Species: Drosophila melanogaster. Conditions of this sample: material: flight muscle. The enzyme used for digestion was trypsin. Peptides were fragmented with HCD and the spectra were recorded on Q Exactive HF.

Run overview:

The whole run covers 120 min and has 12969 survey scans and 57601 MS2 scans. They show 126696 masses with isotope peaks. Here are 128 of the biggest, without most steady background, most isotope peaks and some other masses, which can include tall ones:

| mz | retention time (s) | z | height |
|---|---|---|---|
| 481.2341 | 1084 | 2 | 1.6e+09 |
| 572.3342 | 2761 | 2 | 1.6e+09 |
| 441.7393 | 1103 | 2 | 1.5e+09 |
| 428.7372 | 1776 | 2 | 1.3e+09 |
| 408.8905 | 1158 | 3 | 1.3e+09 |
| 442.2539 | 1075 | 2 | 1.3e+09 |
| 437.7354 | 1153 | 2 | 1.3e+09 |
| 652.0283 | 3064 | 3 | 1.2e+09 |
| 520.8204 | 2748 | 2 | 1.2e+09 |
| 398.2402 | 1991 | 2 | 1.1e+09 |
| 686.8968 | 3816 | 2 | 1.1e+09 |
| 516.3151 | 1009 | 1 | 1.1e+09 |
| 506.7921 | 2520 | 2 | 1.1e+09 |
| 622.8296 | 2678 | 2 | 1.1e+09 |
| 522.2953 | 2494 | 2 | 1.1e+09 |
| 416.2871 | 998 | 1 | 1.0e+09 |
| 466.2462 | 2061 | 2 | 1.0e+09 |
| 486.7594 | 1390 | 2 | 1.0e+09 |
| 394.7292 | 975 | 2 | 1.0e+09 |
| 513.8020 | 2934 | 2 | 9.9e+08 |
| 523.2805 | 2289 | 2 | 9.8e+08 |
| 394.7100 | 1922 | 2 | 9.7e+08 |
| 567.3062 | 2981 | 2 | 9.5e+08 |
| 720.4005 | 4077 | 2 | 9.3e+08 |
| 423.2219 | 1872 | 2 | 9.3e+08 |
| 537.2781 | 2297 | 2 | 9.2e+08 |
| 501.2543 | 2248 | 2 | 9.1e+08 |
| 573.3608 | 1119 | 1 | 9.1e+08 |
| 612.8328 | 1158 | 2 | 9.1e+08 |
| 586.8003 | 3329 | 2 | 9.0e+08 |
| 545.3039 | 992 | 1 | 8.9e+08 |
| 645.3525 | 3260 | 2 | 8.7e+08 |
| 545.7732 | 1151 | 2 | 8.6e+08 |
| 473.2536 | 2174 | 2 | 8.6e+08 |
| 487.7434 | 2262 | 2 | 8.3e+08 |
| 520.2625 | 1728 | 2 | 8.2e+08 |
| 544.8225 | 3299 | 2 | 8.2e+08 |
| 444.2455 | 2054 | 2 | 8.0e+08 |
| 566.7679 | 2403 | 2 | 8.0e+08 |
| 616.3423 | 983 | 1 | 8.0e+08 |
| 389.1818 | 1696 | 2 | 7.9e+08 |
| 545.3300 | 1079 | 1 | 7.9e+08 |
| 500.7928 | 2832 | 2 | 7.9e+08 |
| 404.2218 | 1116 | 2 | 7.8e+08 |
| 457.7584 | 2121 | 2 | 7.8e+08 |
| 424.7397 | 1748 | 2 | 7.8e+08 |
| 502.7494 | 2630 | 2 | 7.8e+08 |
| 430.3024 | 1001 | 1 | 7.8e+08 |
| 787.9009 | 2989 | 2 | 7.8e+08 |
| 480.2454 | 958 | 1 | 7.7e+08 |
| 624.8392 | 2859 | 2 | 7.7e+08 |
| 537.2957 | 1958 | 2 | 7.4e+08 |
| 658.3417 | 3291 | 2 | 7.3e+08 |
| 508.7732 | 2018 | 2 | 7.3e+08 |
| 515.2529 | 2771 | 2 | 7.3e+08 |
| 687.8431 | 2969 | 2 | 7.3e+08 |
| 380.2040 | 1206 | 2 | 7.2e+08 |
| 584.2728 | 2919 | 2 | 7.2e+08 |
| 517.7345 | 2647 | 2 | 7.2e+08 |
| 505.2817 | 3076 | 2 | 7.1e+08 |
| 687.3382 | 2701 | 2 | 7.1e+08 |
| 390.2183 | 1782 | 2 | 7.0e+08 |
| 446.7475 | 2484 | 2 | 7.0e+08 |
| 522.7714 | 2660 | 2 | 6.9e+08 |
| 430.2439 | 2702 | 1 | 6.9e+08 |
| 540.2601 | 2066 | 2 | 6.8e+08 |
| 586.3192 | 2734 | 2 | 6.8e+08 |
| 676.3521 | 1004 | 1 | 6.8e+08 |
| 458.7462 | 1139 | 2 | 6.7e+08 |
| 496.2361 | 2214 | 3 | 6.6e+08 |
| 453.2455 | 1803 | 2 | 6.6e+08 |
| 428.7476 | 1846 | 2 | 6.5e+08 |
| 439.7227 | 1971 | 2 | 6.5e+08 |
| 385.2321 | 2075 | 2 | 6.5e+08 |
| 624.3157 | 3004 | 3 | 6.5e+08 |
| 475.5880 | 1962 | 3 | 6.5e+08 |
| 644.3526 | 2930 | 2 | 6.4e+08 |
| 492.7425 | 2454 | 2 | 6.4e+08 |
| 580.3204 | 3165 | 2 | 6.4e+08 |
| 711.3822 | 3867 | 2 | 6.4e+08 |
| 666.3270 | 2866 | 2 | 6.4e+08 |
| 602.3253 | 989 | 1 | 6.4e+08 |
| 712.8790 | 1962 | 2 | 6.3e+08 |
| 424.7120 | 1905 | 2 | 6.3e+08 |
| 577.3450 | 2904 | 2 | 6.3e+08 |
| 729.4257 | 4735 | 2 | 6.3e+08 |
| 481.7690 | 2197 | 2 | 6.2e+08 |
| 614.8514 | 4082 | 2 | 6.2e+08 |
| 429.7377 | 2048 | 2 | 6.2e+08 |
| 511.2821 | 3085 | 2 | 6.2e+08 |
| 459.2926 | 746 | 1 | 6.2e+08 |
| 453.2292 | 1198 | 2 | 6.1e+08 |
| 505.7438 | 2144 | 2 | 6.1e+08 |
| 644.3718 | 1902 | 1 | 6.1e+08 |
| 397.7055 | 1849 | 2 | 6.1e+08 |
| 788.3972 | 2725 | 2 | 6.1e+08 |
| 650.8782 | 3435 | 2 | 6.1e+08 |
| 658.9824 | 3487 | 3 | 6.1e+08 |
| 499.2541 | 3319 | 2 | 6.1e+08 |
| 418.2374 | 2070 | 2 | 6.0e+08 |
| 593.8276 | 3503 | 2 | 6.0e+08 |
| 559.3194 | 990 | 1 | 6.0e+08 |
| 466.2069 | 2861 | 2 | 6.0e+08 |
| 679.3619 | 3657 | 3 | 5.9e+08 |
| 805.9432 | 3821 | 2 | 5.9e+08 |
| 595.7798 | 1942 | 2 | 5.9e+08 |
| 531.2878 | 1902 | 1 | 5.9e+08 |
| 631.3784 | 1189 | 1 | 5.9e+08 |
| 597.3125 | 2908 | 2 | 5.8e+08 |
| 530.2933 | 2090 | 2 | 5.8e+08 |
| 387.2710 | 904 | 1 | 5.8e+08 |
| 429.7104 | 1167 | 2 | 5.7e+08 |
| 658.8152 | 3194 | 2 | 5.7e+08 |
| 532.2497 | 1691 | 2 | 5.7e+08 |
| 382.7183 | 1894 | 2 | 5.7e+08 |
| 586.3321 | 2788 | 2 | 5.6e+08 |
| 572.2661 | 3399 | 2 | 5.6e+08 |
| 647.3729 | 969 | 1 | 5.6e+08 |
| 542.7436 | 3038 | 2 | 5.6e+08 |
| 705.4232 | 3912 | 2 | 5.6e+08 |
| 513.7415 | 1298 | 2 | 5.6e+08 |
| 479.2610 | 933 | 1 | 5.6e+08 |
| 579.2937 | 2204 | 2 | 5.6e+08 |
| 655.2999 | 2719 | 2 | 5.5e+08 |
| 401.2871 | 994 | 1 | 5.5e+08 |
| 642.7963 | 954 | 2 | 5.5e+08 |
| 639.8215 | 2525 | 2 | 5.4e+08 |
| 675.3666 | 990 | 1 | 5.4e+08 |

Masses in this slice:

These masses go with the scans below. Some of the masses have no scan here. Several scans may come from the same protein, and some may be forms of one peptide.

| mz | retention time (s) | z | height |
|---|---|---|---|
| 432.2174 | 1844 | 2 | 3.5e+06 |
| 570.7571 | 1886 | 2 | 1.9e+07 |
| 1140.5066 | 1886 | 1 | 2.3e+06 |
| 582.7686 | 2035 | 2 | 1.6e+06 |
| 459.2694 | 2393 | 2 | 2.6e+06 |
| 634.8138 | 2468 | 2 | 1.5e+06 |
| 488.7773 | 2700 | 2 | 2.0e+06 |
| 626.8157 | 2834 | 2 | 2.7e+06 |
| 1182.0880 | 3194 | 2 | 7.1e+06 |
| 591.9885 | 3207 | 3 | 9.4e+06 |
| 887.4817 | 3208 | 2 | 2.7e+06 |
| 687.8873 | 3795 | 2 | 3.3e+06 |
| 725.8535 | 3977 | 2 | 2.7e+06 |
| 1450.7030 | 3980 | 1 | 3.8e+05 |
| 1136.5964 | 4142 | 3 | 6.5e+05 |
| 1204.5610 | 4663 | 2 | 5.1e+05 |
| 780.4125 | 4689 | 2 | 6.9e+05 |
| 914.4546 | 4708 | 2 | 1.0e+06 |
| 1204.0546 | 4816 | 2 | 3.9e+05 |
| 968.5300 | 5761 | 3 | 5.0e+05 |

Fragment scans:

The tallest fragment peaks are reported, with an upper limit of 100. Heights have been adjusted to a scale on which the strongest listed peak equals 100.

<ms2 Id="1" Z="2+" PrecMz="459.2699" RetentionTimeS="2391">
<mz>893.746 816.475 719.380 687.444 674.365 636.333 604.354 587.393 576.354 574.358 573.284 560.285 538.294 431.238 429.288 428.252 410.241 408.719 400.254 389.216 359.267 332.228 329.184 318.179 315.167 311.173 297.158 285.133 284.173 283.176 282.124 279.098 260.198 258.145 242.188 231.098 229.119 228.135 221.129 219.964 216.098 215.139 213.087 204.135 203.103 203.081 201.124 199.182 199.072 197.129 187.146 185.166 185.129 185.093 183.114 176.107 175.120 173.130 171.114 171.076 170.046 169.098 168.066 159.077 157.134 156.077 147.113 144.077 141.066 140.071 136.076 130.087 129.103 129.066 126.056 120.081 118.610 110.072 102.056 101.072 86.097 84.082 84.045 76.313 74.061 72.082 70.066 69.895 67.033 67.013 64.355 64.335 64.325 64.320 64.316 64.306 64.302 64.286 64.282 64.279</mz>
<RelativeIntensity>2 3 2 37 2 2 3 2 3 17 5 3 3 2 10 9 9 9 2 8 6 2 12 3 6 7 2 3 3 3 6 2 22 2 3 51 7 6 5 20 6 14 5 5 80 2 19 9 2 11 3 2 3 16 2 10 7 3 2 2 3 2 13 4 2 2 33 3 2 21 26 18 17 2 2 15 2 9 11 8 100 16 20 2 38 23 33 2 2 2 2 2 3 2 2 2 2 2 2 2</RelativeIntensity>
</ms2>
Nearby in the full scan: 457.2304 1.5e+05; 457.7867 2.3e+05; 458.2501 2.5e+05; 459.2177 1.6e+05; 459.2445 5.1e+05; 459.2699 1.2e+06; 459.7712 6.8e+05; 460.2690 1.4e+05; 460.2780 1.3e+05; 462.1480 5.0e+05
Candidate: TEINTVLK - 99%
Protein: Probable cytochrome P450 6a20 (Cyp6a20, Q9V773)
Assignments: 147.11 [y1]; 260.20 [y2]; 359.27 [y3]; 574.36 [y5]; 687.44 [y6]; 231.10 [b2]; 129.10 [y1-H2O]; 130.09 [y1-NH3]; 242.19 [y2-H2O]; 213.09 [b2-H2O]; 74.06 [a1]; 203.10 [a2]; 173.13 [internal TV-CO]; 183.11 [internal TV-H2O]; 201.12 [internal TV]; 216.10 [internal NT]; 228.14 [internal IN]; 297.16 [internal NTV-H2O]; 311.17 [internal INT-H2O]; 315.17 [internal NTV]; 329.18 [internal INT]; 428.25 [internal INTV]; 72.08 [V immonium]; 84.05 [E-H2O immonium]; 84.08 [K-NH3 immonium]; 86.10 [L/I immonium]; 102.06 [E immonium]

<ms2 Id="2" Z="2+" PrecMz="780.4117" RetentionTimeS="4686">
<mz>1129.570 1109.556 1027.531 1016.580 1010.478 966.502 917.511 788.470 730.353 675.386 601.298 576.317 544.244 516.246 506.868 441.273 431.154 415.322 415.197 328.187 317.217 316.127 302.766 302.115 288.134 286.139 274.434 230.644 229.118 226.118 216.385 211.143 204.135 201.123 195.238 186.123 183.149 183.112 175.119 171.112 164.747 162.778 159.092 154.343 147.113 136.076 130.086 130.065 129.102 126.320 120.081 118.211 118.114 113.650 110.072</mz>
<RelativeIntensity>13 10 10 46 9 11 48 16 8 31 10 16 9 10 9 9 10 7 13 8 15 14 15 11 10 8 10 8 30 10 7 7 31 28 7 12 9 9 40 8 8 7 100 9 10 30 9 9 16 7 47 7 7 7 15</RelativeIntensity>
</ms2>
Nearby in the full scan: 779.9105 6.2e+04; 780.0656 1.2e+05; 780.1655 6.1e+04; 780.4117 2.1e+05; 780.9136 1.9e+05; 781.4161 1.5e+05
Candidate: IDWEVELVC[+57.0215]VIGK - 99%
Protein: GH23390p (Dmel\CG6028, Q95SI7)
Assignments: 147.11 [y1]; 204.14 [y2]; 317.22 [y3]; 576.32 [y5]; 675.39 [y6]; 788.47 [y7]; 917.51 [y8]; 1016.58 [y9]; 229.12 [b2]; 415.20 [b3]; 544.24 [b4]; 129.10 [y1-H2O]; 130.09 [y1-NH3]; 186.12 [y2-H2O]; 966.50 [b8-H2O]; 201.12 [a2]; 516.25 [a4]; 171.11 [internal IG]; 288.13 [internal WE-CO]; 302.12 [internal DW]; 316.13 [internal WE]; 431.15 [internal DWE]; 441.27 [internal VELV]; 159.09 [W immonium]

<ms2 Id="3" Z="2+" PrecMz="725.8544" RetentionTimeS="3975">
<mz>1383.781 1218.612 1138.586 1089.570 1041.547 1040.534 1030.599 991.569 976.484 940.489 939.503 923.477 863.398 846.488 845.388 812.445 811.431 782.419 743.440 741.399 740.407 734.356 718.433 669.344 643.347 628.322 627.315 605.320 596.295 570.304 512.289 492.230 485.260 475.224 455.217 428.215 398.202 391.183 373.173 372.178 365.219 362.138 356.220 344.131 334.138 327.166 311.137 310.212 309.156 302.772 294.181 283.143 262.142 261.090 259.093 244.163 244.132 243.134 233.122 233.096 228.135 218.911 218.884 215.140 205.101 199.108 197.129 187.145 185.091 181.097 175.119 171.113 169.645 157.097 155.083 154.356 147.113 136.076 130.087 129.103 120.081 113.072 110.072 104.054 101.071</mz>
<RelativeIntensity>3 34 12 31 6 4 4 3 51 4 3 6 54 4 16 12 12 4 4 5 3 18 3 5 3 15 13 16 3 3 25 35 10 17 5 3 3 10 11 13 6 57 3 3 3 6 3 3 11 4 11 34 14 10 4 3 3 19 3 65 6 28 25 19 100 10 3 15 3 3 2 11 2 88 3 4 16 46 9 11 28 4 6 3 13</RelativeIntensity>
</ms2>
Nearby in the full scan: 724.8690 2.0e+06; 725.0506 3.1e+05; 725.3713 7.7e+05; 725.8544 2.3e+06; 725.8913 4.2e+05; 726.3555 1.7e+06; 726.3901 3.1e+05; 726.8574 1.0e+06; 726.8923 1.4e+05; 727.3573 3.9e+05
Candidate: TMELIEELTEDK - 99%
Protein: Heat shock protein 83 (Hsp83, P02828)
Assignments: 147.11 [y1]; 262.14 [y2]; 391.18 [y3]; 492.23 [y4]; 605.32 [y5]; 734.36 [y6]; 863.40 [y7]; 976.48 [y8]; 1089.57 [y9]; 1218.61 [y10]; 233.10 [b2]; 362.14 [b3]; 475.22 [b4]; 129.10 [y1-H2O]; 130.09 [y1-NH3]; 244.13 [y2-H2O]; 373.17 [y3-H2O]; 845.39 [y7-H2O]; 344.13 [b3-H2O]; 205.10 [a2]; 187.15 [internal LT-CO]; 197.13 [internal LT-H2O]; 215.14 [internal LT]; 243.13 [internal EL]; 259.09 [internal EE]; 261.09 [internal ME]; 356.22 [internal ELI]; 372.18 [internal IEE]; 485.26 [internal ELIE]; 104.05 [M immonium]

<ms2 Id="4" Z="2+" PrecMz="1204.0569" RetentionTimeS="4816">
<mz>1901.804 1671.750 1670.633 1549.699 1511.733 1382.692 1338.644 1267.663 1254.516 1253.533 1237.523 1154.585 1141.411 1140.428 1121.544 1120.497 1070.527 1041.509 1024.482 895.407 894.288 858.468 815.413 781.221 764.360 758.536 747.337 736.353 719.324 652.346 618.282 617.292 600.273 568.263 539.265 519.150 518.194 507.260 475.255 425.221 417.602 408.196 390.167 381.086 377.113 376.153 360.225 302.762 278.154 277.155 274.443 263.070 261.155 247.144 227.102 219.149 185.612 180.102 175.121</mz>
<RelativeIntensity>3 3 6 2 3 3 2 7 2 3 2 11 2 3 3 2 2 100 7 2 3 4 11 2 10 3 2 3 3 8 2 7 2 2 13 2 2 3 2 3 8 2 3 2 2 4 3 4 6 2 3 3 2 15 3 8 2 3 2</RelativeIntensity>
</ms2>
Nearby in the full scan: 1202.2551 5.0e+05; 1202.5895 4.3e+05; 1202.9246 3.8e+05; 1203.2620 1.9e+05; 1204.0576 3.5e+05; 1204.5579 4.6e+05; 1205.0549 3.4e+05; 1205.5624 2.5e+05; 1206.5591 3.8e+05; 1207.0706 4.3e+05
Candidate: VFIM[+15.9949]DNC[+57.0215]EDLIPEYLNFMK - 99%
Protein: Heat shock protein 83 (Hsp83, P02828)
Assignments: 278.15 [y2]; 425.22 [y3]; 539.27 [y4]; 652.35 [y5]; 815.41 [y6]; 1041.51 [y8]; 1154.59 [y9]; 1267.66 [y10]; 1382.69 [y11]; 1511.73 [y12]; 1671.75 [y13]; 247.14 [b2]; 360.23 [b3]; 507.26 [b4]; 1140.43 [b9]; 1253.53 [b10]; 408.20 [y3-NH3]; 1024.48 [y8-NH3]; 219.15 [a2]; 227.10 [internal PE]; 263.07 [internal M[+15.9949]D]; 277.16 [internal YL]; 376.15 [internal IM[+15.9949]D]; 377.11 [internal M[+15.9949]DN]; 390.17 [internal PEY]; 519.15 [internal DNC[+57.0215]E]; 617.29 [internal PEYLN]; 764.36 [internal PEYLNF]

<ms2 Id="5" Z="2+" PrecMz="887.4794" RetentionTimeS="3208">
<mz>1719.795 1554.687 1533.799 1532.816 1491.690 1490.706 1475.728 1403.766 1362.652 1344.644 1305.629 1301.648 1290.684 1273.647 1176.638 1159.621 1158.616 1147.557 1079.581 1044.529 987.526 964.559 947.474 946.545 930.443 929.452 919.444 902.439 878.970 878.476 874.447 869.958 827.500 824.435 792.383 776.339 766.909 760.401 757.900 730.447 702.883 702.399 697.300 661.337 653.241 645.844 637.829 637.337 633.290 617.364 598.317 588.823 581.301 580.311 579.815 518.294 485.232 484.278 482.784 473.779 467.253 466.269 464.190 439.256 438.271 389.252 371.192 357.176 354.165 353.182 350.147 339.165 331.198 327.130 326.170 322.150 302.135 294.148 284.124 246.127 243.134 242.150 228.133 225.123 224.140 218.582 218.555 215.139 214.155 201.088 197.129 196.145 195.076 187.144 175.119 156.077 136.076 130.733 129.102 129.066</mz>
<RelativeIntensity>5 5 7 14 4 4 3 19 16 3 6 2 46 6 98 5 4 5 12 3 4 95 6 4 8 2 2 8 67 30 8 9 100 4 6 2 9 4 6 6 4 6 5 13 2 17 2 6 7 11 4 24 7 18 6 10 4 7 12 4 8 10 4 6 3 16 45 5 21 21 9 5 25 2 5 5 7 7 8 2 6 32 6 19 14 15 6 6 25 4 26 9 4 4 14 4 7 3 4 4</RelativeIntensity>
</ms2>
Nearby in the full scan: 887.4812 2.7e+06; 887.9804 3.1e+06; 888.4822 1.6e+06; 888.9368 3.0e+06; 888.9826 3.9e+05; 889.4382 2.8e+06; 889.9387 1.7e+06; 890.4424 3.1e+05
Candidate: QLEINPDHPIVETLR - 99%
Protein: Heat shock protein 83 (Hsp83, P02828)
Assignments: 175.12 [y1]; 389.25 [y3]; 518.29 [y4]; 617.36 [y5]; 730.45 [y6]; 827.50 [y7]; 964.56 [y8]; 482.78 [y8++]; 1079.58 [y9]; 1176.64 [y10]; 588.82 [y10++]; 1290.68 [y11]; 645.84 [y11++]; 1403.77 [y12]; 1532.82 [y13]; 766.91 [y13++]; 242.15 [b2]; 371.19 [b3]; 484.28 [b4]; 598.32 [b5]; 946.55 [y8-H2O]; 473.78 [y8-H2O++]; 1159.62 [y10-NH3]; 579.82 [y10-H2O++]; 1273.65 [y11-NH3]; 637.34 [y11-NH3++]; 757.90 [y13-H2O++]; 224.14 [b2-H2O]; 225.12 [b2-NH3]; 353.18 [b3-H2O]; 354.17 [b3-NH3]; 466.27 [b4-H2O]; 467.25 [b4-NH3]; 580.31 [b5-H2O]; 792.38 [b7-H2O]; 929.45 [b8-H2O]; 214.16 [a2]; 878.48 [precursor-H2O++]; 878.97 [precursor-NH3++]; 187.14 [internal TL-CO]; 197.13 [internal TL-H2O]; 215.14 [internal TL]; 228.13 [internal IN]; 243.13 [internal LE]; 327.13 [internal NPD]; 339.17 [internal EIN-H2O]; 350.15 [internal PDH]; 357.18 [internal EIN]; 439.26 [internal PIVE]; 464.19 [internal NPDH]

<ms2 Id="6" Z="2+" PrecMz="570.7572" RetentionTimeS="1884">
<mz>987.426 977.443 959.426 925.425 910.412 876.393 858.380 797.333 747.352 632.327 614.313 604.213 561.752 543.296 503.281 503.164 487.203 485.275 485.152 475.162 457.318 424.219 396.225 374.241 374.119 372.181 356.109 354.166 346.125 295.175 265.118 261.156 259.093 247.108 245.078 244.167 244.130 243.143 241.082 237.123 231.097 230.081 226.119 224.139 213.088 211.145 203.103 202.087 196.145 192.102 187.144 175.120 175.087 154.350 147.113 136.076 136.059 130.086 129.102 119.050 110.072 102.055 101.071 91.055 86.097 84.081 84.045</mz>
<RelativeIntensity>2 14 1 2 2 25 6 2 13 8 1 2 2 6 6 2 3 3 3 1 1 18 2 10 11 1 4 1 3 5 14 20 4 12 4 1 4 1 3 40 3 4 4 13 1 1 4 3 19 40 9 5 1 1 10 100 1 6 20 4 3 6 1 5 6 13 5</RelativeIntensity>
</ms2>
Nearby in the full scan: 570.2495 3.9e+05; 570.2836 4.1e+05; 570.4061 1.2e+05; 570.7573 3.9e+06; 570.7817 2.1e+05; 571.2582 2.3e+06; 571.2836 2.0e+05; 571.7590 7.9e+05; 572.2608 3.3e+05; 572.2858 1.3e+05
Candidate: YTEDEELNK - 99%
Protein: Heat shock protein 83 (Hsp83, P02828)
Assignments: 147.11 [y1]; 261.16 [y2]; 374.24 [y3]; 503.28 [y4]; 632.33 [y5]; 747.35 [y6]; 876.39 [y7]; 977.44 [y8]; 265.12 [b2]; 129.10 [y1-H2O]; 130.09 [y1-NH3]; 244.13 [y2-NH3]; 485.28 [y4-H2O]; 243.14 [y4-H2O++]; 614.31 [y5-H2O]; 858.38 [y7-H2O]; 959.43 [y8-H2O]; 247.11 [b2-H2O]; 237.12 [a2]; 561.75 [precursor-H2O++]; 203.10 [internal TE-CO]; 213.09 [internal TE-H2O]; 231.10 [internal TE]; 241.08 [internal EE-H2O]; 245.08 [internal ED]; 259.09 [internal EE]; 346.13 [internal TED]; 356.11 [internal EDE-H2O]; 374.12 [internal EDE]; 487.20 [internal DEEL]; 503.16 [internal EDEE]; 84.05 [E-H2O immonium]; 84.08 [K-NH3 immonium]; 86.10 [L/I immonium]; 102.06 [E immonium]; 136.08 [Y immonium]

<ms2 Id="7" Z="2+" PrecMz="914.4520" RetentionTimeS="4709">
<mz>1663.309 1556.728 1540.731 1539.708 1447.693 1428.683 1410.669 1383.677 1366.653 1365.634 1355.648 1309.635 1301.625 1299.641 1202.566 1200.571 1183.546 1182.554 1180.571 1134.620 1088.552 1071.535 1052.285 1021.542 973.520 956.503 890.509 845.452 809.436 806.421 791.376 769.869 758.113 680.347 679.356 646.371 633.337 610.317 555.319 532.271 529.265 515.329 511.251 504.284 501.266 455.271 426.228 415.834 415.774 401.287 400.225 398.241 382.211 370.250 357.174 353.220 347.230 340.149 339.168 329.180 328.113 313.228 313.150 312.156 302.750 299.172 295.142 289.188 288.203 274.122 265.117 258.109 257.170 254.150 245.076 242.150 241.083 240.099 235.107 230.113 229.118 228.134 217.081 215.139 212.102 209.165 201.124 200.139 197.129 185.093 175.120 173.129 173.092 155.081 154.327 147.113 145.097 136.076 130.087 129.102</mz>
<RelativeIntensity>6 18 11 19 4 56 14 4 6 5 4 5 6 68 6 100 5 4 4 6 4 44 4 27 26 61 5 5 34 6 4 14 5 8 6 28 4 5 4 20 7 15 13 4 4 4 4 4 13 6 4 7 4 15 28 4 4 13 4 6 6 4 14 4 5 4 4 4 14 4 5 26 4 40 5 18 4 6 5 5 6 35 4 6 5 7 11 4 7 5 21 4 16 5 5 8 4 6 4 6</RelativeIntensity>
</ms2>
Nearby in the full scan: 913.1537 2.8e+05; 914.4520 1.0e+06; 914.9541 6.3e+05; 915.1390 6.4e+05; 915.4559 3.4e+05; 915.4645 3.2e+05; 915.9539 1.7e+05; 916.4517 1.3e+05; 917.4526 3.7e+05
Candidate: ATVQEVEDFYMNIIR - 99%
Protein: Probable cytochrome P450 6a20 (Cyp6a20, Q9V773)
Assignments: 175.12 [y1]; 288.20 [y2]; 401.29 [y3]; 515.33 [y4]; 646.37 [y5]; 809.44 [y6]; 956.50 [y7]; 1071.54 [y8]; 1200.57 [y9]; 1299.64 [y10]; 1428.68 [y11]; 1556.73 [y12]; 173.09 [b2]; 529.27 [b5]; 1183.55 [y9-NH3]; 1410.67 [y11-H2O]; 1539.71 [y12-NH3]; 769.87 [y12-H2O++]; 155.08 [b2-H2O]; 254.15 [b3-H2O]; 382.21 [b4-H2O]; 511.25 [b5-H2O]; 610.32 [b6-H2O]; 145.10 [a2]; 501.27 [a5]; 173.13 [internal TV-CO]; 200.14 [internal VQ-CO]; 201.12 [internal TV]; 217.08 [internal ED-CO]; 228.13 [internal VQ]; 229.12 [internal EV]; 230.11 [internal QE-CO]; 240.10 [internal QE-H2O]; 245.08 [internal ED]; 258.11 [internal QE]; 329.18 [internal TVQ]; 136.08 [Y immonium]

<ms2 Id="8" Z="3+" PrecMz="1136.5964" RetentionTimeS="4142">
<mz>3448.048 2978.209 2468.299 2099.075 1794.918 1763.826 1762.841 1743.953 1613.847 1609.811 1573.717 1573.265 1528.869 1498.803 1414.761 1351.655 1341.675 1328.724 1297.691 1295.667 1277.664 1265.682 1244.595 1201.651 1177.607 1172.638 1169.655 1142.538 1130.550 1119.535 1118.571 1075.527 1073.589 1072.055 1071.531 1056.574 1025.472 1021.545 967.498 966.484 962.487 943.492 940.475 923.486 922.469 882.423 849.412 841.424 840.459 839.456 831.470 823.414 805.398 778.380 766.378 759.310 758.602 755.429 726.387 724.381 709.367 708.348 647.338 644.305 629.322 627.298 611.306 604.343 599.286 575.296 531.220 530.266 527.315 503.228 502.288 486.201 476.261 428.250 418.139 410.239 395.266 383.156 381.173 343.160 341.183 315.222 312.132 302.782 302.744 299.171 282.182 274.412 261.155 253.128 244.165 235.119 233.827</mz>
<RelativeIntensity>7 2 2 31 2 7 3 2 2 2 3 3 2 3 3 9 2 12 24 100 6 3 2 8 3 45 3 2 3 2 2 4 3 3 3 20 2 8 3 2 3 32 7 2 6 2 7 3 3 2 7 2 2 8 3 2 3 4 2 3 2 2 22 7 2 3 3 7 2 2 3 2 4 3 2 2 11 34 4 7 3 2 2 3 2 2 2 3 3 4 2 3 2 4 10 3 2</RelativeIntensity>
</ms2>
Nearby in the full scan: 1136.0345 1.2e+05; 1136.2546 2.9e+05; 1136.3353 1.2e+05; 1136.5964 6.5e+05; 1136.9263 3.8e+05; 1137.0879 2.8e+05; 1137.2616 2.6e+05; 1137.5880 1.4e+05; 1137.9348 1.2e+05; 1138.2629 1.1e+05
Candidate: not identified

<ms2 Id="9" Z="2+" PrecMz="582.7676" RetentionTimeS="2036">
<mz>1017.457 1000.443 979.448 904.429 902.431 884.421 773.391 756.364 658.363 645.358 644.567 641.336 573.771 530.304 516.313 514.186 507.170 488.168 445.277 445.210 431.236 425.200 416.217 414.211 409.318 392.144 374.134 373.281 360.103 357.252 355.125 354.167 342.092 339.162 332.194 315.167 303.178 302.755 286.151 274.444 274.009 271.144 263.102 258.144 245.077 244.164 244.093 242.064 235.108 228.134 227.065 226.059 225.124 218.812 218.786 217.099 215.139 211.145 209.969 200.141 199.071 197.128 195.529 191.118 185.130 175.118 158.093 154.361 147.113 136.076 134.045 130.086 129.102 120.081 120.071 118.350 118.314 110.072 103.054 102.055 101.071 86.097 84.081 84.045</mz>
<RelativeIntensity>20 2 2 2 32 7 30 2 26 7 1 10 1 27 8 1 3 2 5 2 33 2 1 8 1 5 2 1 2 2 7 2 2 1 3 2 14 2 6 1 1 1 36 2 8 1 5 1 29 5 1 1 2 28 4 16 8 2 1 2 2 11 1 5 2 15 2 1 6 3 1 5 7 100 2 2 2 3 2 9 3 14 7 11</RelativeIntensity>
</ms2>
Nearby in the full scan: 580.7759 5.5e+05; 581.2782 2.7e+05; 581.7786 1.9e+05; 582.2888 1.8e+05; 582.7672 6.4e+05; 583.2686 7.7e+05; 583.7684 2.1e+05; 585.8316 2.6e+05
Candidate: FDEDQVQQR - 99%
Protein: Probable cytochrome P450 6a20 (Cyp6a20, Q9V773)
Assignments: 175.12 [y1]; 303.18 [y2]; 431.24 [y3]; 530.30 [y4]; 658.36 [y5]; 773.39 [y6]; 902.43 [y7]; 1017.46 [y8]; 263.10 [b2]; 392.14 [b3]; 507.17 [b4]; 158.09 [y1-NH3]; 286.15 [y2-NH3]; 414.21 [y3-NH3]; 641.34 [y5-NH3]; 756.36 [y6-NH3]; 884.42 [y7-H2O]; 374.13 [b3-H2O]; 235.11 [a2]; 200.14 [internal QV-CO]; 227.07 [internal DE-H2O]; 228.13 [internal QV]; 244.09 [internal DQ]; 245.08 [internal DE]; 342.09 [internal DED-H2O]; 360.10 [internal DED]; 84.05 [E-H2O immonium]; 101.07 [Q immonium]; 102.06 [E immonium]; 120.08 [F immonium]

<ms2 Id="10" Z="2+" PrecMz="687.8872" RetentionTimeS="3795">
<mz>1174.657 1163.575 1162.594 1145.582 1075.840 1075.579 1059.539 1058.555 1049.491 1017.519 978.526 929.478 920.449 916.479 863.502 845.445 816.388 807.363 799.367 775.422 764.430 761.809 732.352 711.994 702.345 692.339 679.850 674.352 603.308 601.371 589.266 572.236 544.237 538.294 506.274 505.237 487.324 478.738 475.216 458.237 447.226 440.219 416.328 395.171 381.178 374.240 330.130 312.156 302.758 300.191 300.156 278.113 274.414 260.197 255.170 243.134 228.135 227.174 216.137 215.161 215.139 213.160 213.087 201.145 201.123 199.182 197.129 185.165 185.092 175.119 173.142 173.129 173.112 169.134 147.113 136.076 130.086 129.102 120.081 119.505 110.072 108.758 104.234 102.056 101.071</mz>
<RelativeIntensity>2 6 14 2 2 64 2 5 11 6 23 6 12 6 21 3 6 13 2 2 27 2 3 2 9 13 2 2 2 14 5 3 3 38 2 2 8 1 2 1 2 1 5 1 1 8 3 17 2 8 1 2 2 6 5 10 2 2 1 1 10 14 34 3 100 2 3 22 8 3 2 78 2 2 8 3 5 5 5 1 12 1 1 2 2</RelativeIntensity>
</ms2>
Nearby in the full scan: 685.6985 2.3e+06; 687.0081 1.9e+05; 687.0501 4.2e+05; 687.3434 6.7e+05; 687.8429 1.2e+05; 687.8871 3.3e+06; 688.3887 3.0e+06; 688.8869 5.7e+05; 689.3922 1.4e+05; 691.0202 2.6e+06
Candidate: SLVPDVYNLNLK - 99%
Protein: GH23390p (Dmel\CG6028, Q95SI7)
Assignments: 147.11 [y1]; 260.20 [y2]; 374.24 [y3]; 487.32 [y4]; 601.37 [y5]; 764.43 [y6]; 863.50 [y7]; 978.53 [y8]; 1075.58 [y9]; 538.29 [y9++]; 1174.66 [y10]; 201.12 [b2]; 300.19 [b3]; 129.10 [y1-H2O]; 130.09 [y1-NH3]; 1058.56 [y9-NH3]; 173.13 [a2]; 169.13 [internal VP-CO]; 185.09 [internal PD-CO]; 197.13 [internal VP]; 213.09 [internal PD]; 228.14 [internal NL]; 278.11 [internal YN]; 312.16 [internal VPD]; 475.22 [internal PDVY]; 589.27 [internal PDVYN]; 702.35 [internal PDVYNL]; 136.08 [Y immonium]
Probable co-eluting peptide: LVLELDGETVMR (2+), giving 175.12 [y1]; 213.16 [b2]; 506.27 [y4]; 692.34 [y6]; 807.36 [y7]; 920.45 [y8]; 1049.49 [y9]

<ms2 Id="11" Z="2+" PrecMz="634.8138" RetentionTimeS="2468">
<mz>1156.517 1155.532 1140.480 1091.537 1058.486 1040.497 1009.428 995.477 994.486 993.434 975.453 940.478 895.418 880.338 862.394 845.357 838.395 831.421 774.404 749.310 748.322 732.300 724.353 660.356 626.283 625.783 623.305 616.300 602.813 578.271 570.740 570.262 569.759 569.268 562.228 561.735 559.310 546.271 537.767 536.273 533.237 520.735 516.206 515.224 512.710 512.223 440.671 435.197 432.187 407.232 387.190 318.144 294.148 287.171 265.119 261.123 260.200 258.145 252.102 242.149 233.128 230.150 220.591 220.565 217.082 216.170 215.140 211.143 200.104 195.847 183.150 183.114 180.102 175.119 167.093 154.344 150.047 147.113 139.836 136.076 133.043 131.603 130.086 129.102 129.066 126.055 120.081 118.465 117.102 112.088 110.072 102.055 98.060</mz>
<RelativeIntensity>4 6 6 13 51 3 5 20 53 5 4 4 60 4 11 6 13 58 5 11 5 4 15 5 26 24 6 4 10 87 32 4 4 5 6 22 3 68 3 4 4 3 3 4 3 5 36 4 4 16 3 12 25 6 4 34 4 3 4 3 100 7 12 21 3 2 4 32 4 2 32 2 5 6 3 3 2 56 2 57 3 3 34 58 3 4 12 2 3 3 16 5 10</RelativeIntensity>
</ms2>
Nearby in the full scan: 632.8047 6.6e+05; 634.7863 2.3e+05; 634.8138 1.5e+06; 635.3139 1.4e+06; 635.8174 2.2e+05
Candidate: IPYGNTSELM[+15.9949]K - 99%
Protein: Probable cytochrome P450 6a20 (Cyp6a20, Q9V773)
Assignments: 147.11 [y1]; 294.15 [y2]; 407.23 [y3]; 536.27 [y4]; 623.31 [y5]; 724.35 [y6]; 838.40 [y7]; 895.42 [y8]; 1058.49 [y9]; 1155.53 [y10]; 578.27 [y10++]; 211.14 [b2]; 862.39 [b8]; 129.10 [y1-H2O]; 130.09 [y1-NH3]; 230.15 [y2-CH4SO]; 559.31 [y5-CH4SO]; 660.36 [y6-CH4SO]; 774.40 [y7-CH4SO]; 831.42 [y8-CH4SO]; 994.49 [y9-CH4SO]; 520.74 [y9-H2O++]; 1091.54 [y10-CH4SO]; 546.27 [y10-CH4SO++]; 569.27 [y10-H2O++]; 569.76 [y10-NH3++]; 183.15 [a2]; 602.81 [precursor-CH4SO++]; 318.14 [internal PYG]; 432.19 [internal PYGN]; 533.24 [internal PYGNT]; 102.06 [E immonium]; 136.08 [Y immonium]; 570.26 [y10-NH3++ 13C]

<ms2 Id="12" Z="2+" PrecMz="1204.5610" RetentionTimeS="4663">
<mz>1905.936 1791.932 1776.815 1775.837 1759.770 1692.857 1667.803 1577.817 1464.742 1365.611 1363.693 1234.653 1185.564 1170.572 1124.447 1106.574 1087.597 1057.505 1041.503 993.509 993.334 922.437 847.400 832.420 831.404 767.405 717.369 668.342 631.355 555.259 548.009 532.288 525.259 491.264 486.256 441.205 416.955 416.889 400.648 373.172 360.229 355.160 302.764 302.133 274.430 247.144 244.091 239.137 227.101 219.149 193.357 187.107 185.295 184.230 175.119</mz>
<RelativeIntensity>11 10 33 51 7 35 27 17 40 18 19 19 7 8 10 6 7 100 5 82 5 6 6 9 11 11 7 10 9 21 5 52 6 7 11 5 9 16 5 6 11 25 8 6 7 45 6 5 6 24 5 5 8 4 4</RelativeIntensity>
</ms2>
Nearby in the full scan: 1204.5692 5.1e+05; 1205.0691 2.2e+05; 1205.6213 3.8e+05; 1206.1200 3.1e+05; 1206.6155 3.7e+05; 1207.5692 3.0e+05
Candidate: VFIMDNC[+57.0215]EDLIPEYLNFM[+15.9949]K selected as M+1 - 99%
Protein: Heat shock protein 83 (Hsp83, P02828)
Assignments: 555.26 [y4]; 668.34 [y5]; 831.40 [y6]; 1057.51 [y8]; 1170.57 [y9]; 247.14 [b2]; 360.23 [b3]; 491.26 [b4]; 1124.45 [b9]; 767.41 [y6-CH4SO]; 993.51 [y8-CH4SO]; 219.15 [a2]

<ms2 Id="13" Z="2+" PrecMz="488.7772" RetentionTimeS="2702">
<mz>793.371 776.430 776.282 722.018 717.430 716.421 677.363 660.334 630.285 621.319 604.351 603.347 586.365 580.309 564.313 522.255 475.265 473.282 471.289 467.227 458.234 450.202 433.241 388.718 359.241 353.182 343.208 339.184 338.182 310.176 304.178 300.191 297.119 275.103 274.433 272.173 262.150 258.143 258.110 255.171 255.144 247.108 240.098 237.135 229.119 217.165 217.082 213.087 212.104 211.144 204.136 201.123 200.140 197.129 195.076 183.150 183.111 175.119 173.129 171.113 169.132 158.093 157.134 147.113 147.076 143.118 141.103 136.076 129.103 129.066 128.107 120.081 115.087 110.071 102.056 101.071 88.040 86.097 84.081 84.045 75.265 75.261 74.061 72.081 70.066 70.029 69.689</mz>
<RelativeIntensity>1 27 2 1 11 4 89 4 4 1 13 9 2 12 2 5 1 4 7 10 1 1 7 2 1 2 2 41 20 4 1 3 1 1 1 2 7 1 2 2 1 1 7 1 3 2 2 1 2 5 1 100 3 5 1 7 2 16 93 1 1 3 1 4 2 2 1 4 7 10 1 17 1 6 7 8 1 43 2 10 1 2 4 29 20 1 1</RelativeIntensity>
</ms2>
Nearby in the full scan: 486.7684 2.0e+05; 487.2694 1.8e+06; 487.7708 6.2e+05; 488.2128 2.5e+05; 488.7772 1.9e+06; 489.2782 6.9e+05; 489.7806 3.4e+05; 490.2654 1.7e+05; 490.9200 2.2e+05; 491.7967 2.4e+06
Candidate: TVVPLEYR - 99%
Protein: Probable cytochrome P450 6a20 (Cyp6a20, Q9V773)
Assignments: 175.12 [y1]; 338.18 [y2]; 467.23 [y3]; 580.31 [y4]; 677.36 [y5]; 339.18 [y5++]; 776.43 [y6]; 388.72 [y6++]; 201.12 [b2]; 300.19 [b3]; 158.09 [y1-NH3]; 450.20 [y3-NH3]; 660.33 [y5-NH3]; 183.11 [b2-H2O]; 74.06 [a1]; 173.13 [a2]; 169.13 [internal VP-CO]; 183.15 [internal PL-CO]; 197.13 [internal VP]; 211.14 [internal PL]; 70.07 [P immonium]; 72.08 [V immonium]; 84.05 [E-H2O immonium]; 86.10 [L/I immonium]; 102.06 [E immonium]; 136.08 [Y immonium]

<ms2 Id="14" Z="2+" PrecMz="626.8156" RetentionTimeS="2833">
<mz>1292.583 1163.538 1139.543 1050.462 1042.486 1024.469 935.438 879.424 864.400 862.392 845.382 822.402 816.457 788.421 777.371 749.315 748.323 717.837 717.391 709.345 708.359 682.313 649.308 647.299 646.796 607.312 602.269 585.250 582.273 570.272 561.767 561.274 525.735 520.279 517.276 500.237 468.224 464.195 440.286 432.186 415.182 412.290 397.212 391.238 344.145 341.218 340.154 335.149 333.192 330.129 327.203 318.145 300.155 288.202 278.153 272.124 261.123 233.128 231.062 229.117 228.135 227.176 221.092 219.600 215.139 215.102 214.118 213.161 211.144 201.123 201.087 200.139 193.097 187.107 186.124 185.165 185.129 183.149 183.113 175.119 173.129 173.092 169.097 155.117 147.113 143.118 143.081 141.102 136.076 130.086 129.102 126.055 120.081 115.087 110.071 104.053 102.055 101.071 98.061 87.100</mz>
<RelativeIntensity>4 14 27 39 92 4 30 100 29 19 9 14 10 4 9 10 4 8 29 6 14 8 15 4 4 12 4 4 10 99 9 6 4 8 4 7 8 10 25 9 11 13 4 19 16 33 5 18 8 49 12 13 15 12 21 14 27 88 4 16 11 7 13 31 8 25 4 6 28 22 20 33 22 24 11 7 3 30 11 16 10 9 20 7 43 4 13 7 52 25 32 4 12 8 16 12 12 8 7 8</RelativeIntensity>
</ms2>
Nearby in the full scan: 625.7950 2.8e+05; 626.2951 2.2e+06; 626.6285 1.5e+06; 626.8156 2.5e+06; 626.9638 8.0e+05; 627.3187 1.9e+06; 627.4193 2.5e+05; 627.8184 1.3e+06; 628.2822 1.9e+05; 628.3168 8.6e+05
Against scan 11, the neutral mass is about 16.00 Da lighter. Shared peaks include scan 11's b2, b8 and y1. Moved by the same mass: scan 11's y2 to 278.15, y3 to 391.24, y4 to 520.28, y5 to 607.31, y6 to 708.36.
Candidate: IPYGNTSELMK - 99%
Protein: Probable cytochrome P450 6a20 (Cyp6a20, Q9V773)
Assignments: 147.11 [y1]; 278.15 [y2]; 391.24 [y3]; 520.28 [y4]; 607.31 [y5]; 708.36 [y6]; 822.40 [y7]; 879.42 [y8]; 1042.49 [y9]; 1139.54 [y10]; 570.27 [y10++]; 211.14 [b2]; 862.39 [b8]; 129.10 [y1-H2O]; 130.09 [y1-NH3]; 261.12 [y2-NH3]; 1024.47 [y9-H2O]; 561.27 [y10-H2O++]; 183.15 [a2]; 318.15 [internal PYG]; 432.19 [internal PYGN]; 102.06 [E immonium]; 104.05 [M immonium]; 136.08 [Y immonium]

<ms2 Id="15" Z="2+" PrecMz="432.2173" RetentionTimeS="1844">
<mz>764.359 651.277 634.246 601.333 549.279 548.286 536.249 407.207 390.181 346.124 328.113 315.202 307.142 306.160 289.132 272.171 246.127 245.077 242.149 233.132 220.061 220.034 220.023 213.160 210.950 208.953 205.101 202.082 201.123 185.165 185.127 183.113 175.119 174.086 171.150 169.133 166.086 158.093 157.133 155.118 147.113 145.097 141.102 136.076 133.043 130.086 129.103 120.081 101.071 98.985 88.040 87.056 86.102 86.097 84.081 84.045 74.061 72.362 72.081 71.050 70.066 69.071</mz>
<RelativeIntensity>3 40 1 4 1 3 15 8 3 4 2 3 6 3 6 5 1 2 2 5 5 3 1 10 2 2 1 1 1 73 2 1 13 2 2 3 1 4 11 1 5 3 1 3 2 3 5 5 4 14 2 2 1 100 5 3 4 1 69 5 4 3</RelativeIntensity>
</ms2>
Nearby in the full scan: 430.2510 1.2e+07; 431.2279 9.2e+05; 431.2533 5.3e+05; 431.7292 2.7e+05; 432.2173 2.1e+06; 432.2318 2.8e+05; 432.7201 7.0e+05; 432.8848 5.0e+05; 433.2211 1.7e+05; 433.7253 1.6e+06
Candidate: VIDETMR - 99%
Protein: Probable cytochrome P450 6a20 (Cyp6a20, Q9V773)
Assignments: 175.12 [y1]; 306.16 [y2]; 407.21 [y3]; 536.25 [y4]; 651.28 [y5]; 764.36 [y6]; 213.16 [b2]; 158.09 [y1-NH3]; 289.13 [y2-NH3]; 390.18 [y3-NH3]; 634.25 [y5-NH3]; 185.17 [a2]; 245.08 [internal DE]; 328.11 [internal DET-H2O]; 346.12 [internal DET]; 72.08 [V immonium]; 74.06 [T immonium]; 84.05 [E-H2O immonium]; 86.10 [L/I immonium]; 88.04 [D immonium]

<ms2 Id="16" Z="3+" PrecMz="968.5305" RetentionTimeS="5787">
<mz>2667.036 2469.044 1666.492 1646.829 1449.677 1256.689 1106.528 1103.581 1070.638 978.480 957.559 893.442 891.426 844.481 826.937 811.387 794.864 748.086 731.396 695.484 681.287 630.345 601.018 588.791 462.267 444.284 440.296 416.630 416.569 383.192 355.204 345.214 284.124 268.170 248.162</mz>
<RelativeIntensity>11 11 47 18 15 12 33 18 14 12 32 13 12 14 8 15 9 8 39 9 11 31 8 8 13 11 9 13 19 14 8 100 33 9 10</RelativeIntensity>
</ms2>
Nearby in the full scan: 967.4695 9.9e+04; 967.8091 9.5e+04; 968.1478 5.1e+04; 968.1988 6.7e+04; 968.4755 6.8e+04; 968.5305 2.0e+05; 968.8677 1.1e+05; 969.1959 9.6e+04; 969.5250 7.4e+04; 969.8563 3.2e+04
Candidate: none found

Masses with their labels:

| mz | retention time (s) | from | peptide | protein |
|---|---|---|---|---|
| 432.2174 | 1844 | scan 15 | VIDETMR | Cyp6a20 |
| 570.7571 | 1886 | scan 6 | YTEDEELNK | Hsp83 |
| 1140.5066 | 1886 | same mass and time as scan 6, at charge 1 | YTEDEELNK | Hsp83 |
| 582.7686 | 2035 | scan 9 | FDEDQVQQR | Cyp6a20 |
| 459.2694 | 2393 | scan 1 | TEINTVLK | Cyp6a20 |
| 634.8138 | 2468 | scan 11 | IPYGNTSELM[+15.9949]K | Cyp6a20 |
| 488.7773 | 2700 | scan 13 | TVVPLEYR | Cyp6a20 |
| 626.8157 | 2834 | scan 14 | IPYGNTSELMK | Cyp6a20 |
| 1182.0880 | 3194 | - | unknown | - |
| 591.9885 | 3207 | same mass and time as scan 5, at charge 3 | QLEINPDHPIVETLR | Hsp83 |
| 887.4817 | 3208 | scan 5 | QLEINPDHPIVETLR | Hsp83 |
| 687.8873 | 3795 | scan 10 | SLVPDVYNLNLK | GH23390p (Q95SI7) |
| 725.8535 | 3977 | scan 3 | TMELIEELTEDK | Hsp83 |
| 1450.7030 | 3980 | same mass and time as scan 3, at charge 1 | TMELIEELTEDK | Hsp83 |
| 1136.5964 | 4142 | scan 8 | unknown | - |
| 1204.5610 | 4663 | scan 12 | VFIMDNC[+57.0215]EDLIPEYLNFM[+15.9949]K selected as M+1 | Hsp83 |
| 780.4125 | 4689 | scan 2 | IDWEVELVC[+57.0215]VIGK | GH23390p (Q95SI7) |
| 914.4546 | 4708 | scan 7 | ATVQEVEDFYMNIIR | Cyp6a20 |
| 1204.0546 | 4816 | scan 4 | VFIM[+15.9949]DNC[+57.0215]EDLIPEYLNFMK | Hsp83 |
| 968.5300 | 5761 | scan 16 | unknown | - |

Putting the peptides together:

- Scans 1, 7, 9, 11, 13, 14 and 15: 6 peptides of Probable cytochrome P450 6a20 (Cyp6a20, Q9V773). These scans cover residues 38-48, 240-254, 333-340, 360-366, 422-430 and 475-482 of its 501 residues.
- Scans 2 and 10: 2 peptides of GH23390p (Dmel\CG6028, Q95SI7). These scans cover residues 133-145 and 202-213 of its 293 residues.
- Scans 3, 4, 5, 6 and 12: 4 peptides of Heat shock protein 83 (Hsp83, P02828). These scans cover residues 269-277, 353-371, 405-416 and 618-632 of its 717 residues.